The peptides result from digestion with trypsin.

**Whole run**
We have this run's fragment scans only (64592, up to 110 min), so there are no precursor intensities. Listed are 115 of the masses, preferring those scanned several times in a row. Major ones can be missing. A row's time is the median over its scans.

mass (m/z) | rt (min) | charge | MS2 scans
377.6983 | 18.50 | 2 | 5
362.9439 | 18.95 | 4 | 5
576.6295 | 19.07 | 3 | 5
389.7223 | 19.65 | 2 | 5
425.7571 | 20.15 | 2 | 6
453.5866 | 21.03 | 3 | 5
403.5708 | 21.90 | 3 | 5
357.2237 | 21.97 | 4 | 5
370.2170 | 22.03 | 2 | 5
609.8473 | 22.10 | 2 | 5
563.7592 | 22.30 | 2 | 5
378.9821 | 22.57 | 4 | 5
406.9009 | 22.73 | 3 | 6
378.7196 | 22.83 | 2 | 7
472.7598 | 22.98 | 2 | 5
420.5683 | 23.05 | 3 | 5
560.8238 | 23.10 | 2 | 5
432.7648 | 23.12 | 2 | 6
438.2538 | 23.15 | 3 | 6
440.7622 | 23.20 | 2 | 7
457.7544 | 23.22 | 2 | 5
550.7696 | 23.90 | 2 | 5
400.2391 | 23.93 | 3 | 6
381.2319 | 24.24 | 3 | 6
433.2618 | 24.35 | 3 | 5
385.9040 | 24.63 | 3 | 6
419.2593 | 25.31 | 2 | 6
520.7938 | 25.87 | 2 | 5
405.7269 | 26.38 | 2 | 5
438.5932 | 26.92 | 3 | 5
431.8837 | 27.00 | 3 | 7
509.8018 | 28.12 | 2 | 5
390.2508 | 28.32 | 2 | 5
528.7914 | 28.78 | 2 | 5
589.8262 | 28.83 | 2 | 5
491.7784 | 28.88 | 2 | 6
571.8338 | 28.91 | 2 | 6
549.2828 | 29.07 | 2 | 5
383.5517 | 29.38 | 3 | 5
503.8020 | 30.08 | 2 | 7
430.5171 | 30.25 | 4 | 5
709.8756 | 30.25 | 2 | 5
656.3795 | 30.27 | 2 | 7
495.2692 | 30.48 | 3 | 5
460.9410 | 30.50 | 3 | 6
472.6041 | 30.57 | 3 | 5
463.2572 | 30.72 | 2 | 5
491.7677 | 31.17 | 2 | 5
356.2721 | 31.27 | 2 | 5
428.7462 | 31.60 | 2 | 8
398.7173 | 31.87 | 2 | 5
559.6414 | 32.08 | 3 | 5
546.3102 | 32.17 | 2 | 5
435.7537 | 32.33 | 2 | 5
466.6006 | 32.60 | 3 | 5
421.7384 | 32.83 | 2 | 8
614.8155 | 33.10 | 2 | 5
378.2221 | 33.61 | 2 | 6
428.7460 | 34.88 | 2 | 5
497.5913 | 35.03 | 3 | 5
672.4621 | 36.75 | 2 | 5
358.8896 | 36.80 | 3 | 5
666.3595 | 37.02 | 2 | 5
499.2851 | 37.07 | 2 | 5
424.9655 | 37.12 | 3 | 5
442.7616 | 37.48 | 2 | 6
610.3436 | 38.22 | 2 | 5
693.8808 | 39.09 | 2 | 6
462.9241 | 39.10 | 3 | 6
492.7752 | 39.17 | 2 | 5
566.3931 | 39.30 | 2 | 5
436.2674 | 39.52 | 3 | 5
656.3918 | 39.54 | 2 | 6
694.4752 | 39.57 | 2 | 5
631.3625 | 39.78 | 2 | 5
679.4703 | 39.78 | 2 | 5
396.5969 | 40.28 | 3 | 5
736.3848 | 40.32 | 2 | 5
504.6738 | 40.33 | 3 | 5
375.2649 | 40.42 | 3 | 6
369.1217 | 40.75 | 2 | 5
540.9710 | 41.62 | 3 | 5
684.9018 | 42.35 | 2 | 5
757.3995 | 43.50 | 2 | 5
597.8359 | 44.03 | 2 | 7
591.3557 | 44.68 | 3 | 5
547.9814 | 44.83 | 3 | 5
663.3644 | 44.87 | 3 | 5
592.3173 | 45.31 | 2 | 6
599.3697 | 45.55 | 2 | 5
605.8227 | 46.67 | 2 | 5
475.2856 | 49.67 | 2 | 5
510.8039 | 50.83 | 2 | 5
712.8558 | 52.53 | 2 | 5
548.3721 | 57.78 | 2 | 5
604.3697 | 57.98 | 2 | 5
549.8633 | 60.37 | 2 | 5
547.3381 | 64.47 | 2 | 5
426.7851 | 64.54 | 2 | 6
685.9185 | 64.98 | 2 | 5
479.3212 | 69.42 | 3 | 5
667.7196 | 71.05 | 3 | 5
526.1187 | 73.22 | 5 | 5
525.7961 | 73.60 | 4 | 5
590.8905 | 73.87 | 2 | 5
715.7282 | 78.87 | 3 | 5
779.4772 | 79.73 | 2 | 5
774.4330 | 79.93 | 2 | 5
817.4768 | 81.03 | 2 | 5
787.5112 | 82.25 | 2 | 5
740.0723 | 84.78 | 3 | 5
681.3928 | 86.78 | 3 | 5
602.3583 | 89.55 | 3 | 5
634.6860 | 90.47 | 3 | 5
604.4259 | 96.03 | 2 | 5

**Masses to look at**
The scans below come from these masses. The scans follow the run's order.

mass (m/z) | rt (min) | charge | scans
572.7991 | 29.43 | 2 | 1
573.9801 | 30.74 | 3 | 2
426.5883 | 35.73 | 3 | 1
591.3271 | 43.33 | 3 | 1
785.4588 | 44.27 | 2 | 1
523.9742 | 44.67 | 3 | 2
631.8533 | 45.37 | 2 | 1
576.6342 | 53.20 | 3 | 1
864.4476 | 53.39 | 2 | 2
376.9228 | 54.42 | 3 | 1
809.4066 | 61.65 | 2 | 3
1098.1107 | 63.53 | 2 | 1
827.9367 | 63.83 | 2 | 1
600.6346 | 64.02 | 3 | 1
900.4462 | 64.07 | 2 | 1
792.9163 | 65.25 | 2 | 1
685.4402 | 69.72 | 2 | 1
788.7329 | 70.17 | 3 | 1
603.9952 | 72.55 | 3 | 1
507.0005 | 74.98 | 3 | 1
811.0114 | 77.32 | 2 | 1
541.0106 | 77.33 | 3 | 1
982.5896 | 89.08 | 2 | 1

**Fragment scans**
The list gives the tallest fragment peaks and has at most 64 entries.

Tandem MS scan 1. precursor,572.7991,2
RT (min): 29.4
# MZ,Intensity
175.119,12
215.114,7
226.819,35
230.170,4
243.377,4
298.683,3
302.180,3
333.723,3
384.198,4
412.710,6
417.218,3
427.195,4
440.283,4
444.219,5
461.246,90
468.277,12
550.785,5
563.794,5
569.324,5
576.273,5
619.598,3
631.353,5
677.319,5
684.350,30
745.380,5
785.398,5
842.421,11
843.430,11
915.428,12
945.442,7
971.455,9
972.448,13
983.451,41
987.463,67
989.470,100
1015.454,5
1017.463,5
Best hit: [TMTpro]-YTDTGAGR
Confidence in the match: 99%
Fragment annotation: 175.119 = y1+, 215.114 = y2-NH3+, 440.283 = a1+, 444.219 = y5-NH3+, 461.246 = y5+, 468.277 = b1+, 563.794 = precursor-H2O++, 569.324 = b2+, 576.273 = y6+, 677.319 = y7+, 684.350 = b3+, 785.398 = b4+, 842.421 = b5+, 843.430 = b5+ isotope

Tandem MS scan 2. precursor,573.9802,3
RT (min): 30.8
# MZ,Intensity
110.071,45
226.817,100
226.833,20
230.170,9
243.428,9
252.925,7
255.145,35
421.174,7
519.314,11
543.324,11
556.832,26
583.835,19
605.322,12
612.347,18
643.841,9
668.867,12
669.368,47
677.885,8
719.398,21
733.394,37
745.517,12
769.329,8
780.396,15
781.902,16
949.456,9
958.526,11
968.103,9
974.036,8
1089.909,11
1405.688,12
Best hit: [TMTpro]-NADK[TMTpro]EGNQHV
Confidence in the match: 99%
Fragment annotation: 110.071 = imm. H, 255.145 = y2+, 519.314 = b4++, 583.835 = b5++, 605.322 = b3+, 612.347 = b6++, 669.368 = b7++, 733.394 = b8++

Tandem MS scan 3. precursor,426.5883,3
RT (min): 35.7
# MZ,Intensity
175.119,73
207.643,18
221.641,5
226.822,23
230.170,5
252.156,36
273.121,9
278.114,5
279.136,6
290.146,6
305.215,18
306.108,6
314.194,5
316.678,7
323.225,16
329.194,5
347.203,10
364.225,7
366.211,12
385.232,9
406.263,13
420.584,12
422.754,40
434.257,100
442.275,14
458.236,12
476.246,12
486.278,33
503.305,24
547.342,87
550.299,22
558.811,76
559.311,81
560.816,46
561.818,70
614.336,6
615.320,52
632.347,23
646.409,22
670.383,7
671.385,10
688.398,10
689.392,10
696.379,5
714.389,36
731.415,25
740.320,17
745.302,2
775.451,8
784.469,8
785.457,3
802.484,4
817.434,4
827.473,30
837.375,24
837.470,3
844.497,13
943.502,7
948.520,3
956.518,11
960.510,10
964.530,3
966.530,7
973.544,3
Best hit: [TMTpro]-EIVETARR
Confidence in the match: 99%
Fragment annotation: 175.119 = y1+, 252.156 = y4++, 305.215 = whole tag, 314.194 = y2-NH3+, 316.678 = y5++, 329.194 = int. TAR, 366.211 = y6++, 385.232 = y3-NH3+, 406.263 = a1+, 420.584 = precursor-H2O+++, 422.754 = y7++, 434.257 = b1+, 458.236 = int. ETAR, 486.278 = y4-NH3+, 503.305 = y4+, 547.342 = b2+, 614.336 = y5-H2O+, 615.320 = y5-NH3+, 632.347 = y5+, 646.409 = b3+, 714.389 = y6-NH3+, 731.415 = y6+, 775.451 = b4+, 827.473 = y7-NH3+, 844.497 = y7+

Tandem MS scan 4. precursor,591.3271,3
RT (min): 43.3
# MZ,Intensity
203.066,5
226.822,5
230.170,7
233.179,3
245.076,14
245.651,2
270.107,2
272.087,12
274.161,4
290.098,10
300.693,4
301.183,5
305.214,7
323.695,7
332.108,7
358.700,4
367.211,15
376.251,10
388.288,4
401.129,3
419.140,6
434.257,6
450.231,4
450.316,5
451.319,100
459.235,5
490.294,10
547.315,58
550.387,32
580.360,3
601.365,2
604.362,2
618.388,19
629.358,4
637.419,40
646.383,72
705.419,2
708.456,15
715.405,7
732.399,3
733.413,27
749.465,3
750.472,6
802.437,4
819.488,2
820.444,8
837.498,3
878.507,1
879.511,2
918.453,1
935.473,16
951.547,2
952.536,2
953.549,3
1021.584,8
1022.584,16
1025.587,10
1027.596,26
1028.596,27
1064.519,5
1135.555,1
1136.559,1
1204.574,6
Best hit: [TMTpro]-ANGVSSDEASVK[TMTpro]
Confidence in the match: 99%
Fragment annotation: 203.066 = int. SD, 245.076 = int. DE, 272.087 = int. SSD-H2O, 290.098 = int. SSD, 305.214 = whole tag, 332.108 = int. SDE, 376.251 = b1+, 419.140 = int. SSDE, 451.319 = y1+, 490.294 = b2+, 547.315 = b3+, 550.387 = y2+, 618.388 = a4+, 629.358 = b4-NH3+, 637.419 = y3+, 646.383 = b4+, 705.419 = a5+, 708.456 = y4+, 715.405 = b5-H2O+, 733.413 = b5+, 802.437 = b6-H2O+, 819.488 = y5-H2O+, 820.444 = b6+, 837.498 = y5+, 918.453 = b7-NH3+, 935.473 = b7+, 1064.519 = b8+, 1135.555 = b9+, 1136.559 = b9+ isotope, 1204.574 = b10-H2O+

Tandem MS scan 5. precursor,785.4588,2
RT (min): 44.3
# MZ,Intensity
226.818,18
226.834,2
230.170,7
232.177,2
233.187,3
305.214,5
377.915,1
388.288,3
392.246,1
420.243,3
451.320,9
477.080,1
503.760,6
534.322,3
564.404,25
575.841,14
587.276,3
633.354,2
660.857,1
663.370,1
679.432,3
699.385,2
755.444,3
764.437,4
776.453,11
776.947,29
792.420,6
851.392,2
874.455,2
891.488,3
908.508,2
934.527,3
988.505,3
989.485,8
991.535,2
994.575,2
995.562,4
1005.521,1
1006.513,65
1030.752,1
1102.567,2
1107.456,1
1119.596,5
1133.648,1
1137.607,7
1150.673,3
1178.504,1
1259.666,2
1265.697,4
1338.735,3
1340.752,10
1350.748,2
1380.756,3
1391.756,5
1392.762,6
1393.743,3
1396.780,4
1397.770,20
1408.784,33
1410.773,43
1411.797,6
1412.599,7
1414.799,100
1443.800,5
Best hit: [TMTpro]-DRSEVDLK[TMTpro]
Confidence in the match: 99%
Fragment annotation: 305.214 = whole tag, 392.246 = a1+, 420.243 = b1+, 451.320 = y1+, 503.760 = b6++, 564.404 = y2+, 575.841 = y7++, 663.370 = b3+, 679.432 = y3+, 776.453 = precursor-H2O++, 776.947 = precursor-NH3++, 792.420 = b4+, 874.455 = b5-NH3+, 891.488 = b5+, 988.505 = b6-H2O+, 989.485 = b6-NH3+, 994.575 = y6+, 1006.513 = b6+, 1102.567 = b7-NH3+, 1119.596 = b7+, 1133.648 = y7-NH3+, 1150.673 = y7+

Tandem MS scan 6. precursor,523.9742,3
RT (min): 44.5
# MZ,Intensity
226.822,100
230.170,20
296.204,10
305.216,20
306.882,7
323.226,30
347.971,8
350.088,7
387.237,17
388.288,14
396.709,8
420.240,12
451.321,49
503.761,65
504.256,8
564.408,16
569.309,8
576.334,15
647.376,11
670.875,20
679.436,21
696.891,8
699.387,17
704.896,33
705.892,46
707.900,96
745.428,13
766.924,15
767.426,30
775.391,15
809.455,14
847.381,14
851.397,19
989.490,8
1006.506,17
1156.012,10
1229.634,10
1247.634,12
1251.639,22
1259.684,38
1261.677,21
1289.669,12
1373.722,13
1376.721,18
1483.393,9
Same neutral mass as scan 5, in a different charge state and at about the same time. The peaks in common include that scan's b1+, b6+, b6++, y1+, y2+ and y3+.
Best hit: [TMTpro]-DRSEVDLK[TMTpro]
Confidence in the match: 99%
Fragment annotation: 305.216 = whole tag, 396.709 = b4++, 420.240 = b1+, 451.321 = y1+, 503.761 = b6++, 564.408 = y2+, 576.334 = b2+, 679.436 = y3+, 775.391 = b4-NH3+, 989.490 = b6-NH3+, 1006.506 = b6+

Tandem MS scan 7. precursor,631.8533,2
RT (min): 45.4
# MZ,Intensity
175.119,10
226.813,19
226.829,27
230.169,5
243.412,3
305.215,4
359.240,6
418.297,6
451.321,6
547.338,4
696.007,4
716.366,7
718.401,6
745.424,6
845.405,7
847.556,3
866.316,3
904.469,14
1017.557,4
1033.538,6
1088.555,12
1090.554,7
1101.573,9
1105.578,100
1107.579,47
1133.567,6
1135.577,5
Best hit: [TMTpro]-LEGNGQ[Deamidated]LAR
Confidence in the match: 95%
Fragment annotation: 175.119 = y1+, 305.215 = whole tag, 359.240 = y3+, 418.297 = b1+, 547.338 = b2+, 716.366 = y7+, 718.401 = b4+, 845.405 = y8+, 904.469 = b6+, 1017.557 = b7+

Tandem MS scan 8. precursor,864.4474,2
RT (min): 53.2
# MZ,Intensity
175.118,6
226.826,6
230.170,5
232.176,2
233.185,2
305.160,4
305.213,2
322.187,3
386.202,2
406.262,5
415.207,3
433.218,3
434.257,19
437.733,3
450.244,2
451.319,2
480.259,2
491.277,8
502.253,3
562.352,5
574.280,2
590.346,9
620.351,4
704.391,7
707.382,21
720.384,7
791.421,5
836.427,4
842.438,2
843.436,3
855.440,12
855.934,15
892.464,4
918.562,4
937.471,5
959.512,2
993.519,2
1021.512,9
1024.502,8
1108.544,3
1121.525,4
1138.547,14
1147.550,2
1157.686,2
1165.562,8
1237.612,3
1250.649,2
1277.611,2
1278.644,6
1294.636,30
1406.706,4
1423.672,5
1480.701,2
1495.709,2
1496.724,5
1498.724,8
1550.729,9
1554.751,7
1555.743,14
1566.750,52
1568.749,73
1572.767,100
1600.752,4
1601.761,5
Best hit: [TMTpro]-EGVNSTESGLQFR
Confidence in the match: 99%
Fragment annotation: 175.118 = y1+, 305.160 = y2-NH3+, 305.213 = whole tag, 322.187 = y2+, 386.202 = int. SGLQ, 406.262 = a1+, 433.218 = y3-NH3+, 434.257 = b1+, 450.244 = y3+, 491.277 = b2+, 562.352 = a3+, 590.346 = b3+, 620.351 = y5+, 704.391 = b4+, 707.382 = y6+, 791.421 = b5+, 836.427 = y7+, 855.440 = precursor-H2O++, 855.934 = precursor-NH3++, 892.464 = b6+, 937.471 = y8+, 993.519 = a7+, 1021.512 = b7+, 1024.502 = y9+, 1108.544 = b8+, 1121.525 = y10-NH3+, 1138.547 = y10+, 1147.550 = b9-H2O+, 1165.562 = b9+, 1237.612 = y11+, 1250.649 = a10+, 1277.611 = y12-NH3+, 1278.644 = b10+, 1294.636 = y12+, 1406.706 = b11+

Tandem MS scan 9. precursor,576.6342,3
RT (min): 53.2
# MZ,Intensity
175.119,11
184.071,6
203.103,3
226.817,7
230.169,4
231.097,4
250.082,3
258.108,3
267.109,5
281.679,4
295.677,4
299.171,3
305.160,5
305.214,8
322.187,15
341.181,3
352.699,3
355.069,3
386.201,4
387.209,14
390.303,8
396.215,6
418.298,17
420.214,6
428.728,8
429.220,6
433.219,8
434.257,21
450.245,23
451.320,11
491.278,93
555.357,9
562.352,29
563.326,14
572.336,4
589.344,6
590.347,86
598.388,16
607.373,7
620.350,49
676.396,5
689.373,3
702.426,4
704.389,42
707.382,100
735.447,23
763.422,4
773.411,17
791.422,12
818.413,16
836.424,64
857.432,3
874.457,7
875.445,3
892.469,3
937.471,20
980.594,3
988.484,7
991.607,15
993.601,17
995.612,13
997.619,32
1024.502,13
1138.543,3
Same neutral mass as scan 8, in a different charge state and at about the same time. The peaks in common include that scan's y2+, y3+, y5+, y6+, y7+, y8+, y9+ and y10+.
Best hit: [TMTpro]-EGVNSTESGLQFR
Confidence in the match: 99%
Fragment annotation: 175.119 = y1+, 203.103 = int. TE-CO, 231.097 = int. TE, 299.171 = int. GLQ, 305.160 = y2-NH3+, 305.214 = whole tag, 322.187 = y2+, 386.201 = int. SGLQ, 433.219 = y3-NH3+, 434.257 = b1+, 450.245 = y3+, 491.278 = b2+, 562.352 = a3+, 563.326 = y4+, 572.336 = b3-H2O+, 590.347 = b3+, 620.350 = y5+, 676.396 = a4+, 689.373 = y6-H2O+, 704.389 = b4+, 707.382 = y6+, 763.422 = a5+, 773.411 = b5-H2O+, 791.422 = b5+, 818.413 = y7-H2O+, 836.424 = y7+, 874.457 = b6-H2O+, 875.445 = b6-NH3+, 892.469 = b6+, 937.471 = y8+, 1024.502 = y9+, 1138.543 = y10+

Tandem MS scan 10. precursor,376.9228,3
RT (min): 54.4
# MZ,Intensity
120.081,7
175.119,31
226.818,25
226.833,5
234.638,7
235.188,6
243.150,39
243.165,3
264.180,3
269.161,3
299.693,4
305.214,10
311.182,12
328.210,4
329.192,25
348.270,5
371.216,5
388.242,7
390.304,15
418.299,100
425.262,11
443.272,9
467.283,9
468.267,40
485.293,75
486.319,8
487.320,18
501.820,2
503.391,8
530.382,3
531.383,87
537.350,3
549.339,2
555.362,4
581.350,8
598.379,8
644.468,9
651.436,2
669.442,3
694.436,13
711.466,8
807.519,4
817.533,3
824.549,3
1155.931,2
Best hit: [TMTpro]-LLIPGRR
Confidence in the match: 90%
Fragment annotation: 175.119 = y1+, 234.638 = y4-NH3++, 243.150 = y4++, 299.693 = y5++, 305.214 = whole tag, 311.182 = int. PGR, 371.216 = y3-NH3+, 388.242 = y3+, 390.304 = a1+, 418.299 = b1+, 467.283 = y4-H2O+, 468.267 = y4-NH3+, 485.293 = y4+, 503.391 = a2+, 531.383 = b2+, 581.350 = y5-NH3+, 598.379 = y5+, 644.468 = b3+, 694.436 = y6-NH3+, 711.466 = y6+

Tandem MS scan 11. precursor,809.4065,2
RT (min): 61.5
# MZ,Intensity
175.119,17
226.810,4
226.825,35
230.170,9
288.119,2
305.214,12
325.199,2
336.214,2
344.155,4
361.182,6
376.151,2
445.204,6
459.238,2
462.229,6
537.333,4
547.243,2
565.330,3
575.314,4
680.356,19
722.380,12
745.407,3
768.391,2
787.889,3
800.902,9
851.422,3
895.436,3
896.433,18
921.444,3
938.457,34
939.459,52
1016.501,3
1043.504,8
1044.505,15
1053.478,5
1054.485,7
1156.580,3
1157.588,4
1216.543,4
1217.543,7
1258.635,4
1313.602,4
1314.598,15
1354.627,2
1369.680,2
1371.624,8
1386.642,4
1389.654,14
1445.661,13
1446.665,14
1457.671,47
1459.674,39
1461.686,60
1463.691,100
Best hit: [TMTpro]-PYDSEFITGER
Confidence in the match: 99%
Fragment annotation: 175.119 = y1+, 288.119 = int. TGE, 305.214 = whole tag, 344.155 = y3-NH3+, 361.182 = y3+, 445.204 = y4-NH3+, 462.229 = y4+, 537.333 = a2+, 565.330 = b2+, 575.314 = y5+, 680.356 = b3+, 722.380 = y6+, 851.422 = y7+, 896.433 = b5+, 938.457 = y8+, 1043.504 = b6+, 1053.478 = y9+, 1156.580 = b7+, 1157.588 = b7+ isotope, 1216.543 = y10+

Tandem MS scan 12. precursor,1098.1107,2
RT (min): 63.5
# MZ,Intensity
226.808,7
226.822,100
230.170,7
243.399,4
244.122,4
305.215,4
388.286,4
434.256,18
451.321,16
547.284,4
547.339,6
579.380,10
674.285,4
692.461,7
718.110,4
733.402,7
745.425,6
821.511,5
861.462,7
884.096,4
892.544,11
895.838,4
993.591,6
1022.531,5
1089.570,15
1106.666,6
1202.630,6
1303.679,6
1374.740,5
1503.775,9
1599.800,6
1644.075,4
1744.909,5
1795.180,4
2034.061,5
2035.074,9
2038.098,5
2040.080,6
Best hit: [TMTpro]-EIGEQNNLTAEIQK[TMTpro]
Confidence in the match: 99%
Fragment annotation: 305.215 = whole tag, 434.256 = b1+, 451.321 = y1+, 547.339 = b2+, 579.380 = y2+, 692.461 = y3+, 733.402 = b4+, 821.511 = y4+, 861.462 = b5+, 892.544 = y5+, 993.591 = y6+, 1089.570 = b7+, 1106.666 = y7+, 1202.630 = b8+, 1303.679 = b9+, 1374.740 = b10+, 1503.775 = b11+, 1599.800 = b12-NH3+, 1744.909 = b13+

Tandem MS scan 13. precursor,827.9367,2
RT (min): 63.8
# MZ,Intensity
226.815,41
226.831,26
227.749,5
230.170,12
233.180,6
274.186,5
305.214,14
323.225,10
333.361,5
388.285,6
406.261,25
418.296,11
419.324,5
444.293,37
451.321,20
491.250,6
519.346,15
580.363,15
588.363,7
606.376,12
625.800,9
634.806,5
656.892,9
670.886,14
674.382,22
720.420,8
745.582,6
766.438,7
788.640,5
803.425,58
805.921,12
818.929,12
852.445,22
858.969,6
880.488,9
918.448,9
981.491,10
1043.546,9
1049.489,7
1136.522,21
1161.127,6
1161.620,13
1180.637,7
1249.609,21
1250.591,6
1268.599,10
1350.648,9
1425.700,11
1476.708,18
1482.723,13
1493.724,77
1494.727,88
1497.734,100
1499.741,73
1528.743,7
Best hit: [TMTpro]-TISMDQ[Deamidated]TEGLVR
Confidence in the match: 99%
Fragment annotation: 274.186 = y2+, 305.214 = whole tag, 406.261 = b1+, 444.293 = y4+, 519.346 = b2+, 588.363 = b3-H2O+, 606.376 = b3+, 674.382 = y6+, 803.425 = y7+, 818.929 = precursor-H2O++, 852.445 = b5+, 918.448 = y8+, 981.491 = b6+, 1049.489 = y9+, 1136.522 = y10+, 1249.609 = y11+, 1250.591 = b9-H2O+, 1268.599 = b9+

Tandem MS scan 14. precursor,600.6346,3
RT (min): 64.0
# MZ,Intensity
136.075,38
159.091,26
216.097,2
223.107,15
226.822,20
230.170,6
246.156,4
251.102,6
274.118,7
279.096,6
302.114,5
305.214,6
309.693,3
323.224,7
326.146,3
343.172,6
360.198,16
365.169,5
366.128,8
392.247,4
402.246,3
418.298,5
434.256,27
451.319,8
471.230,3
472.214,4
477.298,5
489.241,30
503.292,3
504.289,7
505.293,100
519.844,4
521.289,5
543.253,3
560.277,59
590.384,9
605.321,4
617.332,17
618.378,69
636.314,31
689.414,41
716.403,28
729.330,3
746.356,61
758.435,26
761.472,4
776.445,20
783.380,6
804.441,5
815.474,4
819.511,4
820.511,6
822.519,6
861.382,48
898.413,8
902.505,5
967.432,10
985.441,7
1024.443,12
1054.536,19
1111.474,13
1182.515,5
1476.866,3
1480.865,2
Best hit: [TMTpro]-EAIASYDWAENAR
Confidence in the match: 99%
Fragment annotation: 136.075 = imm. Y, 159.091 = imm. W, 223.107 = int. SY-CO, 246.156 = y2+, 251.102 = int. SY, 274.118 = int. DW-CO, 279.096 = int. YD, 302.114 = int. DW, 305.214 = whole tag, 343.172 = y3-NH3+, 360.198 = y3+, 365.169 = y6-NH3++, 366.128 = int. SYD, 434.256 = b1+, 471.230 = y4-H2O+, 472.214 = y4-NH3+, 477.298 = a2+, 489.241 = y4+, 505.293 = b2+, 543.253 = y5-NH3+, 560.277 = y5+, 590.384 = a3+, 618.378 = b3+, 689.414 = b4+, 729.330 = y6-NH3+, 746.356 = y6+, 758.435 = b5-H2O+, 776.445 = b5+, 861.382 = y7+, 1024.443 = y8+, 1054.536 = b7+, 1111.474 = y9+, 1182.515 = y10+
Probably mixed in: [TMTpro]-SEDFDSVVNTNLR (3+), giving 402.246 = y3+, 503.292 = y4+, 521.289 = b2+, 617.332 = y5+, 636.314 = b3+, 716.403 = y6+, 783.380 = b4+, 815.474 = y7+, 898.413 = b5+, 902.505 = y8+, 985.441 = b6+

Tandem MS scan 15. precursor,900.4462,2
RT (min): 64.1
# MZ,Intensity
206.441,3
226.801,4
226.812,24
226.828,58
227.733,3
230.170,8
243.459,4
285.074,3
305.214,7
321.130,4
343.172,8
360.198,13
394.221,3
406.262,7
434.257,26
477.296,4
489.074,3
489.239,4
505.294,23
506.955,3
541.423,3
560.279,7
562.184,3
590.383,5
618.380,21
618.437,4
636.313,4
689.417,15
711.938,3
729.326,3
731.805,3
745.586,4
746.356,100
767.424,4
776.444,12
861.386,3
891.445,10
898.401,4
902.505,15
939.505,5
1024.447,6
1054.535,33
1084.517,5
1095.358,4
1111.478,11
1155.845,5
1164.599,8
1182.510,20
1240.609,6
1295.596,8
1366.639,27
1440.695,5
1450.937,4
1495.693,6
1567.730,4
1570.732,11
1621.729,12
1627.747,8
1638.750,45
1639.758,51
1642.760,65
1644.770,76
Same neutral mass as scan 14, at another charge and at about the same time. Recurring here: scan 14's y3+, y4+, y5+, y6+, y7+, y8+, y9+ and y10+.
Best hit: [TMTpro]-EAIASYDWAENAR
Confidence in the match: 99%
Fragment annotation: 305.214 = whole tag, 343.172 = y3-NH3+, 360.198 = y3+, 406.262 = a1+, 434.257 = b1+, 477.296 = a2+, 489.239 = y4+, 505.294 = b2+, 560.279 = y5+, 590.383 = a3+, 618.380 = b3+, 689.417 = b4+, 729.326 = y6-NH3+, 746.356 = y6+, 776.444 = b5+, 861.386 = y7+, 891.445 = precursor-H2O++, 939.505 = b6+, 1024.447 = y8+, 1054.535 = b7+, 1111.478 = y9+, 1182.510 = y10+, 1240.609 = b8+, 1295.596 = y11+, 1366.639 = y12+, 1440.695 = b10+

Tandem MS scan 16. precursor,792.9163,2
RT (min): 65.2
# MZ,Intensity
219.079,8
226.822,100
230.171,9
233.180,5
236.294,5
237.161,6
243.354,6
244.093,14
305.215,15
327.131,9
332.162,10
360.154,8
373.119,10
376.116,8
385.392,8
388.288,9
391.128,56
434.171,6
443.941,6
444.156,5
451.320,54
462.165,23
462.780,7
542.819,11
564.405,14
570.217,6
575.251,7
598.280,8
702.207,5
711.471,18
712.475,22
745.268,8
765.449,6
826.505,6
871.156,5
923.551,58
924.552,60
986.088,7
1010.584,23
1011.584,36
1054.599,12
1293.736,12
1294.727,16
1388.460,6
Best hit: NEM[Oxidation]ALSPDFIK[TMTpro]
Confidence in the match: 99%
Fragment annotation: 244.093 = b2+, 305.215 = whole tag, 327.131 = b3-CH4SO+, 332.162 = int. M[Oxidation]AL, 360.154 = int. PDF, 373.119 = b3-H2O+, 391.128 = b3+, 434.171 = a4+, 444.156 = b4-H2O+, 451.320 = y1+, 462.165 = b4+, 564.405 = y2+, 575.251 = b5+, 598.280 = b6-CH4SO+, 711.471 = y3+, 826.505 = y4+, 923.551 = y5+, 924.552 = y5+ isotope, 1010.584 = y6+

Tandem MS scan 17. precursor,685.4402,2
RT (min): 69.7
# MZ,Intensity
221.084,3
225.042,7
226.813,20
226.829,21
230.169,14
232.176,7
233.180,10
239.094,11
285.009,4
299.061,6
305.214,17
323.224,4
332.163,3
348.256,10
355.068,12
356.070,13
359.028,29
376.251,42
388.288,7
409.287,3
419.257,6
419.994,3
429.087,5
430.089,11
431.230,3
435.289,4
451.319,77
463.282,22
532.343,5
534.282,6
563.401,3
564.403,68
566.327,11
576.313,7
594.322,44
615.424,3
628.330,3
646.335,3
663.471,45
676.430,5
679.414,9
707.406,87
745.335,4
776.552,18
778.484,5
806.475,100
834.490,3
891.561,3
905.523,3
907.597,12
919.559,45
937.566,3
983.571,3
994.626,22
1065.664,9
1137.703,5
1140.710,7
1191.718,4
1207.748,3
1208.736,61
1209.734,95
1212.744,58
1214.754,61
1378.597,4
Best hit: [TMTpro]-ASMIVIK[TMTpro]
Confidence in the match: 99%
Fragment annotation: 305.214 = whole tag, 332.163 = int. SMI, 348.256 = a1+, 376.251 = b1+, 431.230 = int. SMIV, 435.289 = a2+, 451.319 = y1+, 463.282 = b2+, 564.403 = y2+, 566.327 = a3+, 576.313 = b3-H2O+, 594.322 = b3+, 663.471 = y3+, 676.430 = precursor-H2O++, 679.414 = a4+, 707.406 = b4+, 776.552 = y4+, 778.484 = a5+, 806.475 = b5+, 891.561 = a6+, 907.597 = y5+, 919.559 = b6+, 994.626 = y6+

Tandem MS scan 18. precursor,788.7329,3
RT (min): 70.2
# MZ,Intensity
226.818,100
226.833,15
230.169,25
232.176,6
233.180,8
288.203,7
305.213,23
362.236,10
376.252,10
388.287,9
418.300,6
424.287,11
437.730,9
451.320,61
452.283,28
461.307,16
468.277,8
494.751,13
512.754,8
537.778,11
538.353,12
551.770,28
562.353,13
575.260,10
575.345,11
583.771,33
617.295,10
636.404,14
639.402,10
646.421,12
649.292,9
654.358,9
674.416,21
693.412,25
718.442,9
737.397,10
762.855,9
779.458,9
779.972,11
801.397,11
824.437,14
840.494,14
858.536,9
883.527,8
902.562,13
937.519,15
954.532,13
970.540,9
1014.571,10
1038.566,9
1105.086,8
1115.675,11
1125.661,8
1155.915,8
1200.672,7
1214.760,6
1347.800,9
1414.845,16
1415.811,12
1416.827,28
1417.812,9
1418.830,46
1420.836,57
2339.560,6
Best hit: [TMTpro]-YWM[Oxidation]HNNMLNFGGQK[TMTpro]
Confidence in the match: 99%
Fragment annotation: 305.213 = whole tag, 451.320 = y1+, 468.277 = b1+, 562.353 = y2-NH3+, 575.260 = b6-NH3++, 583.771 = b6++, 636.404 = y3+, 649.292 = b7++, 654.358 = b2+, 737.397 = b3-CH4SO+, 762.855 = b9++, 801.397 = b3+, 840.494 = y5+, 954.532 = y6+

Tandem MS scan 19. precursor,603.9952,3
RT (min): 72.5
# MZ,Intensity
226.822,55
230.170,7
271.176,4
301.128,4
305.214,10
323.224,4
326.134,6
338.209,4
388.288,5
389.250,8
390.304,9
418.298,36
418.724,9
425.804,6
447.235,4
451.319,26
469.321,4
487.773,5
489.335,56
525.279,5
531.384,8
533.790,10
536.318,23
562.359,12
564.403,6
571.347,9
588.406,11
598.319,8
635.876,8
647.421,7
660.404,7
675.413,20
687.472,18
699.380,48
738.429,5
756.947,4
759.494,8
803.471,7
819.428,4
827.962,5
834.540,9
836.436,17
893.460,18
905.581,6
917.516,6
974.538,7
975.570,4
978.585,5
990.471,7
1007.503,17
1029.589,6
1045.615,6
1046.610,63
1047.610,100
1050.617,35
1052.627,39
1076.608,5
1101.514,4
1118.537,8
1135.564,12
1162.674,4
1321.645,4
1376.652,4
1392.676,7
Best hit: [TMTpro]-LAWQNGHYFTLR
Confidence in the match: 99%
Fragment annotation: 271.176 = y2-NH3+, 305.214 = whole tag, 389.250 = y3+, 390.304 = a1+, 418.298 = b1+, 418.724 = y6++, 447.235 = y7++, 489.335 = b2+, 536.318 = y4+, 598.319 = precursor-NH3+++, 647.421 = a3+, 675.413 = b3+, 699.380 = y5+, 803.471 = b4+, 836.436 = y6+, 893.460 = y7+, 917.516 = b5+, 974.538 = b6+, 990.471 = y8-NH3+, 1007.503 = y8+, 1118.537 = y9-NH3+, 1135.564 = y9+, 1321.645 = y10+, 1392.676 = y11+
Probably mixed in: [TMTpro]-GLIVFAQR (2+), giving 588.406 = b3+, 687.472 = b4+, 834.540 = b5+, 905.581 = b6+

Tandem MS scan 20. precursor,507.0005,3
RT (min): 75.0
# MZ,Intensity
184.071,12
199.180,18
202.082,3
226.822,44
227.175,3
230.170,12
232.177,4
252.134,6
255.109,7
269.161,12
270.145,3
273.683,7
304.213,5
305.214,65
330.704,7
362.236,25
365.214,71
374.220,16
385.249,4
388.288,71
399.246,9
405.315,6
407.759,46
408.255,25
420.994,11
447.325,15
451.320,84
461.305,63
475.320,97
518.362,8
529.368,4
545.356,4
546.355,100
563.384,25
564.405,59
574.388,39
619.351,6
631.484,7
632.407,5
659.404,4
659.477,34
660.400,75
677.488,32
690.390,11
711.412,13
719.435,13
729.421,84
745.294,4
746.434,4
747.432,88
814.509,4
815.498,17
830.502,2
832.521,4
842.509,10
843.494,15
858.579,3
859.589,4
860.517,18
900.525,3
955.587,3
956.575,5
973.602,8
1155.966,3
Best hit: no confident match

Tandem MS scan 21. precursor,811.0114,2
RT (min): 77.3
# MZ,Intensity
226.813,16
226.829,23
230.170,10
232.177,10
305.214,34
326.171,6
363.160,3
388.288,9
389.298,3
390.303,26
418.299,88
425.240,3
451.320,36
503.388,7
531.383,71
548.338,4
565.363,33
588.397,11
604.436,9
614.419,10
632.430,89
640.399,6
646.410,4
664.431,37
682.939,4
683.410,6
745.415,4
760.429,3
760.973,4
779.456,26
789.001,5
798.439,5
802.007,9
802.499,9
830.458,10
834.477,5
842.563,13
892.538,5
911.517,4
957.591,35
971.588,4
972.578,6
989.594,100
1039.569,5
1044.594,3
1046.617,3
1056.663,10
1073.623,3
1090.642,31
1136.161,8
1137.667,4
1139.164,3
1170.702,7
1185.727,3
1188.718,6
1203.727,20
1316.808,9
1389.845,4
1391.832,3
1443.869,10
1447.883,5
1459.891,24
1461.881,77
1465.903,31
Best hit: [TMTpro]-LLTPIDVNK[TMTpro]
Confidence in the match: 99%
Fragment annotation: 305.214 = whole tag, 326.171 = int. PID, 390.303 = a1+, 418.299 = b1+, 425.240 = int. PIDV, 451.320 = y1+, 503.388 = a2+, 531.383 = b2+, 548.338 = y2-NH3+, 565.363 = y2+, 604.436 = a3+, 614.419 = b3-H2O+, 632.430 = b3+, 664.431 = y3+, 779.456 = y4+, 802.007 = precursor-H2O++, 802.499 = precursor-NH3++, 842.563 = b5+, 892.538 = y5+, 957.591 = b6+, 971.588 = y6-H2O+, 989.594 = y6+, 1056.663 = b7+, 1073.623 = y7-NH3+, 1090.642 = y7+, 1170.702 = b8+, 1203.727 = y8+

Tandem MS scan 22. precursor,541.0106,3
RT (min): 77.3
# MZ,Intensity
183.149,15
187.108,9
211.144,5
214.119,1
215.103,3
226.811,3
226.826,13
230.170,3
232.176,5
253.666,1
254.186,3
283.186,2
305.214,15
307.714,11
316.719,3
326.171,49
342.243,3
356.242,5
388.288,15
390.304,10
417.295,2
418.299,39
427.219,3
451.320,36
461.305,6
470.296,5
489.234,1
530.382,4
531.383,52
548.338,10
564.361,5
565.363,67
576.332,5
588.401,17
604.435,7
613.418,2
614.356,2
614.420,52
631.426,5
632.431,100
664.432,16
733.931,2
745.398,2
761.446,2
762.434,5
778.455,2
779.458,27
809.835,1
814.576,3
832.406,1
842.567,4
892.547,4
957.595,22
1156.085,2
Same neutral mass as scan 21, at another charge and at about the same time. Shared peaks include scan 21's b3+, b5+, b6+, y1+, y2+, y3+, y4+ and y5+.
Best hit: [TMTpro]-LLTPIDVNK[TMTpro]
Confidence in the match: 99%
Fragment annotation: 183.149 = int. PI-CO, 187.108 = int. DV-CO, 211.144 = int. PI, 214.119 = int. VN, 215.103 = int. DV, 283.186 = y2++, 305.214 = whole tag, 326.171 = int. PID, 390.304 = a1+, 418.299 = b1+, 427.219 = int. TPID, 451.320 = y1+, 531.383 = b2+, 548.338 = y2-NH3+, 565.363 = y2+, 604.435 = a3+, 614.420 = b3-H2O+, 632.431 = b3+, 664.432 = y3+, 761.446 = y4-H2O+, 762.434 = y4-NH3+, 779.458 = y4+, 814.576 = a5+, 842.567 = b5+, 892.547 = y5+, 957.595 = b6+

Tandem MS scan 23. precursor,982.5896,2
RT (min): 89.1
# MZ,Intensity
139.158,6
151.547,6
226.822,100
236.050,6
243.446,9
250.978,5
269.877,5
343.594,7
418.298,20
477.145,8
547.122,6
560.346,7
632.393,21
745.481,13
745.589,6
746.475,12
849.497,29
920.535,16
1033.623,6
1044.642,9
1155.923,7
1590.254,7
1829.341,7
Best hit: [TMTpro]-IVDIWLAPAETK[TMTpro]
Confidence in the match: 99%
Fragment annotation: 418.298 = b1+, 632.393 = b3+, 745.481 = b4+, 849.497 = y5+, 920.535 = y6+, 1033.623 = y7+, 1044.642 = b6+

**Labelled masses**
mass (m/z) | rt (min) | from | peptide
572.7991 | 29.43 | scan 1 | [TMTpro]-YTDTGAGR
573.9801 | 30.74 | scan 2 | [TMTpro]-NADK[TMTpro]EGNQHV
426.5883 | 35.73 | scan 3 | [TMTpro]-EIVETARR
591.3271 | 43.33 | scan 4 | [TMTpro]-ANGVSSDEASVK[TMTpro]
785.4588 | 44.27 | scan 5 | [TMTpro]-DRSEVDLK[TMTpro]
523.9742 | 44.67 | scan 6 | [TMTpro]-DRSEVDLK[TMTpro]
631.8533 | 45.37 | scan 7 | [TMTpro]-LEGNGQ[Deamidated]LAR
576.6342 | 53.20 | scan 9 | [TMTpro]-EGVNSTESGLQFR
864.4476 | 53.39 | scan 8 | [TMTpro]-EGVNSTESGLQFR
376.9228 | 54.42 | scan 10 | [TMTpro]-LLIPGRR
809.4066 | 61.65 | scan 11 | [TMTpro]-PYDSEFITGER
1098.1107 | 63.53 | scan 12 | [TMTpro]-EIGEQNNLTAEIQK[TMTpro]
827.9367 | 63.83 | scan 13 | [TMTpro]-TISMDQ[Deamidated]TEGLVR
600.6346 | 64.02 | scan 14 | [TMTpro]-EAIASYDWAENAR
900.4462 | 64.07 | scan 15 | [TMTpro]-EAIASYDWAENAR
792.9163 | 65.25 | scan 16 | NEM[Oxidation]ALSPDFIK[TMTpro]
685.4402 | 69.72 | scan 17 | [TMTpro]-ASMIVIK[TMTpro]
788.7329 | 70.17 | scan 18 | [TMTpro]-YWM[Oxidation]HNNMLNFGGQK[TMTpro]
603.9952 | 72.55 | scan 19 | [TMTpro]-LAWQNGHYFTLR
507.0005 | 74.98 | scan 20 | unlabelled
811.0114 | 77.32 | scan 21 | [TMTpro]-LLTPIDVNK[TMTpro]
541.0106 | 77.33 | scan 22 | [TMTpro]-LLTPIDVNK[TMTpro]
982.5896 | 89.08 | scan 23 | [TMTpro]-IVDIWLAPAETK[TMTpro]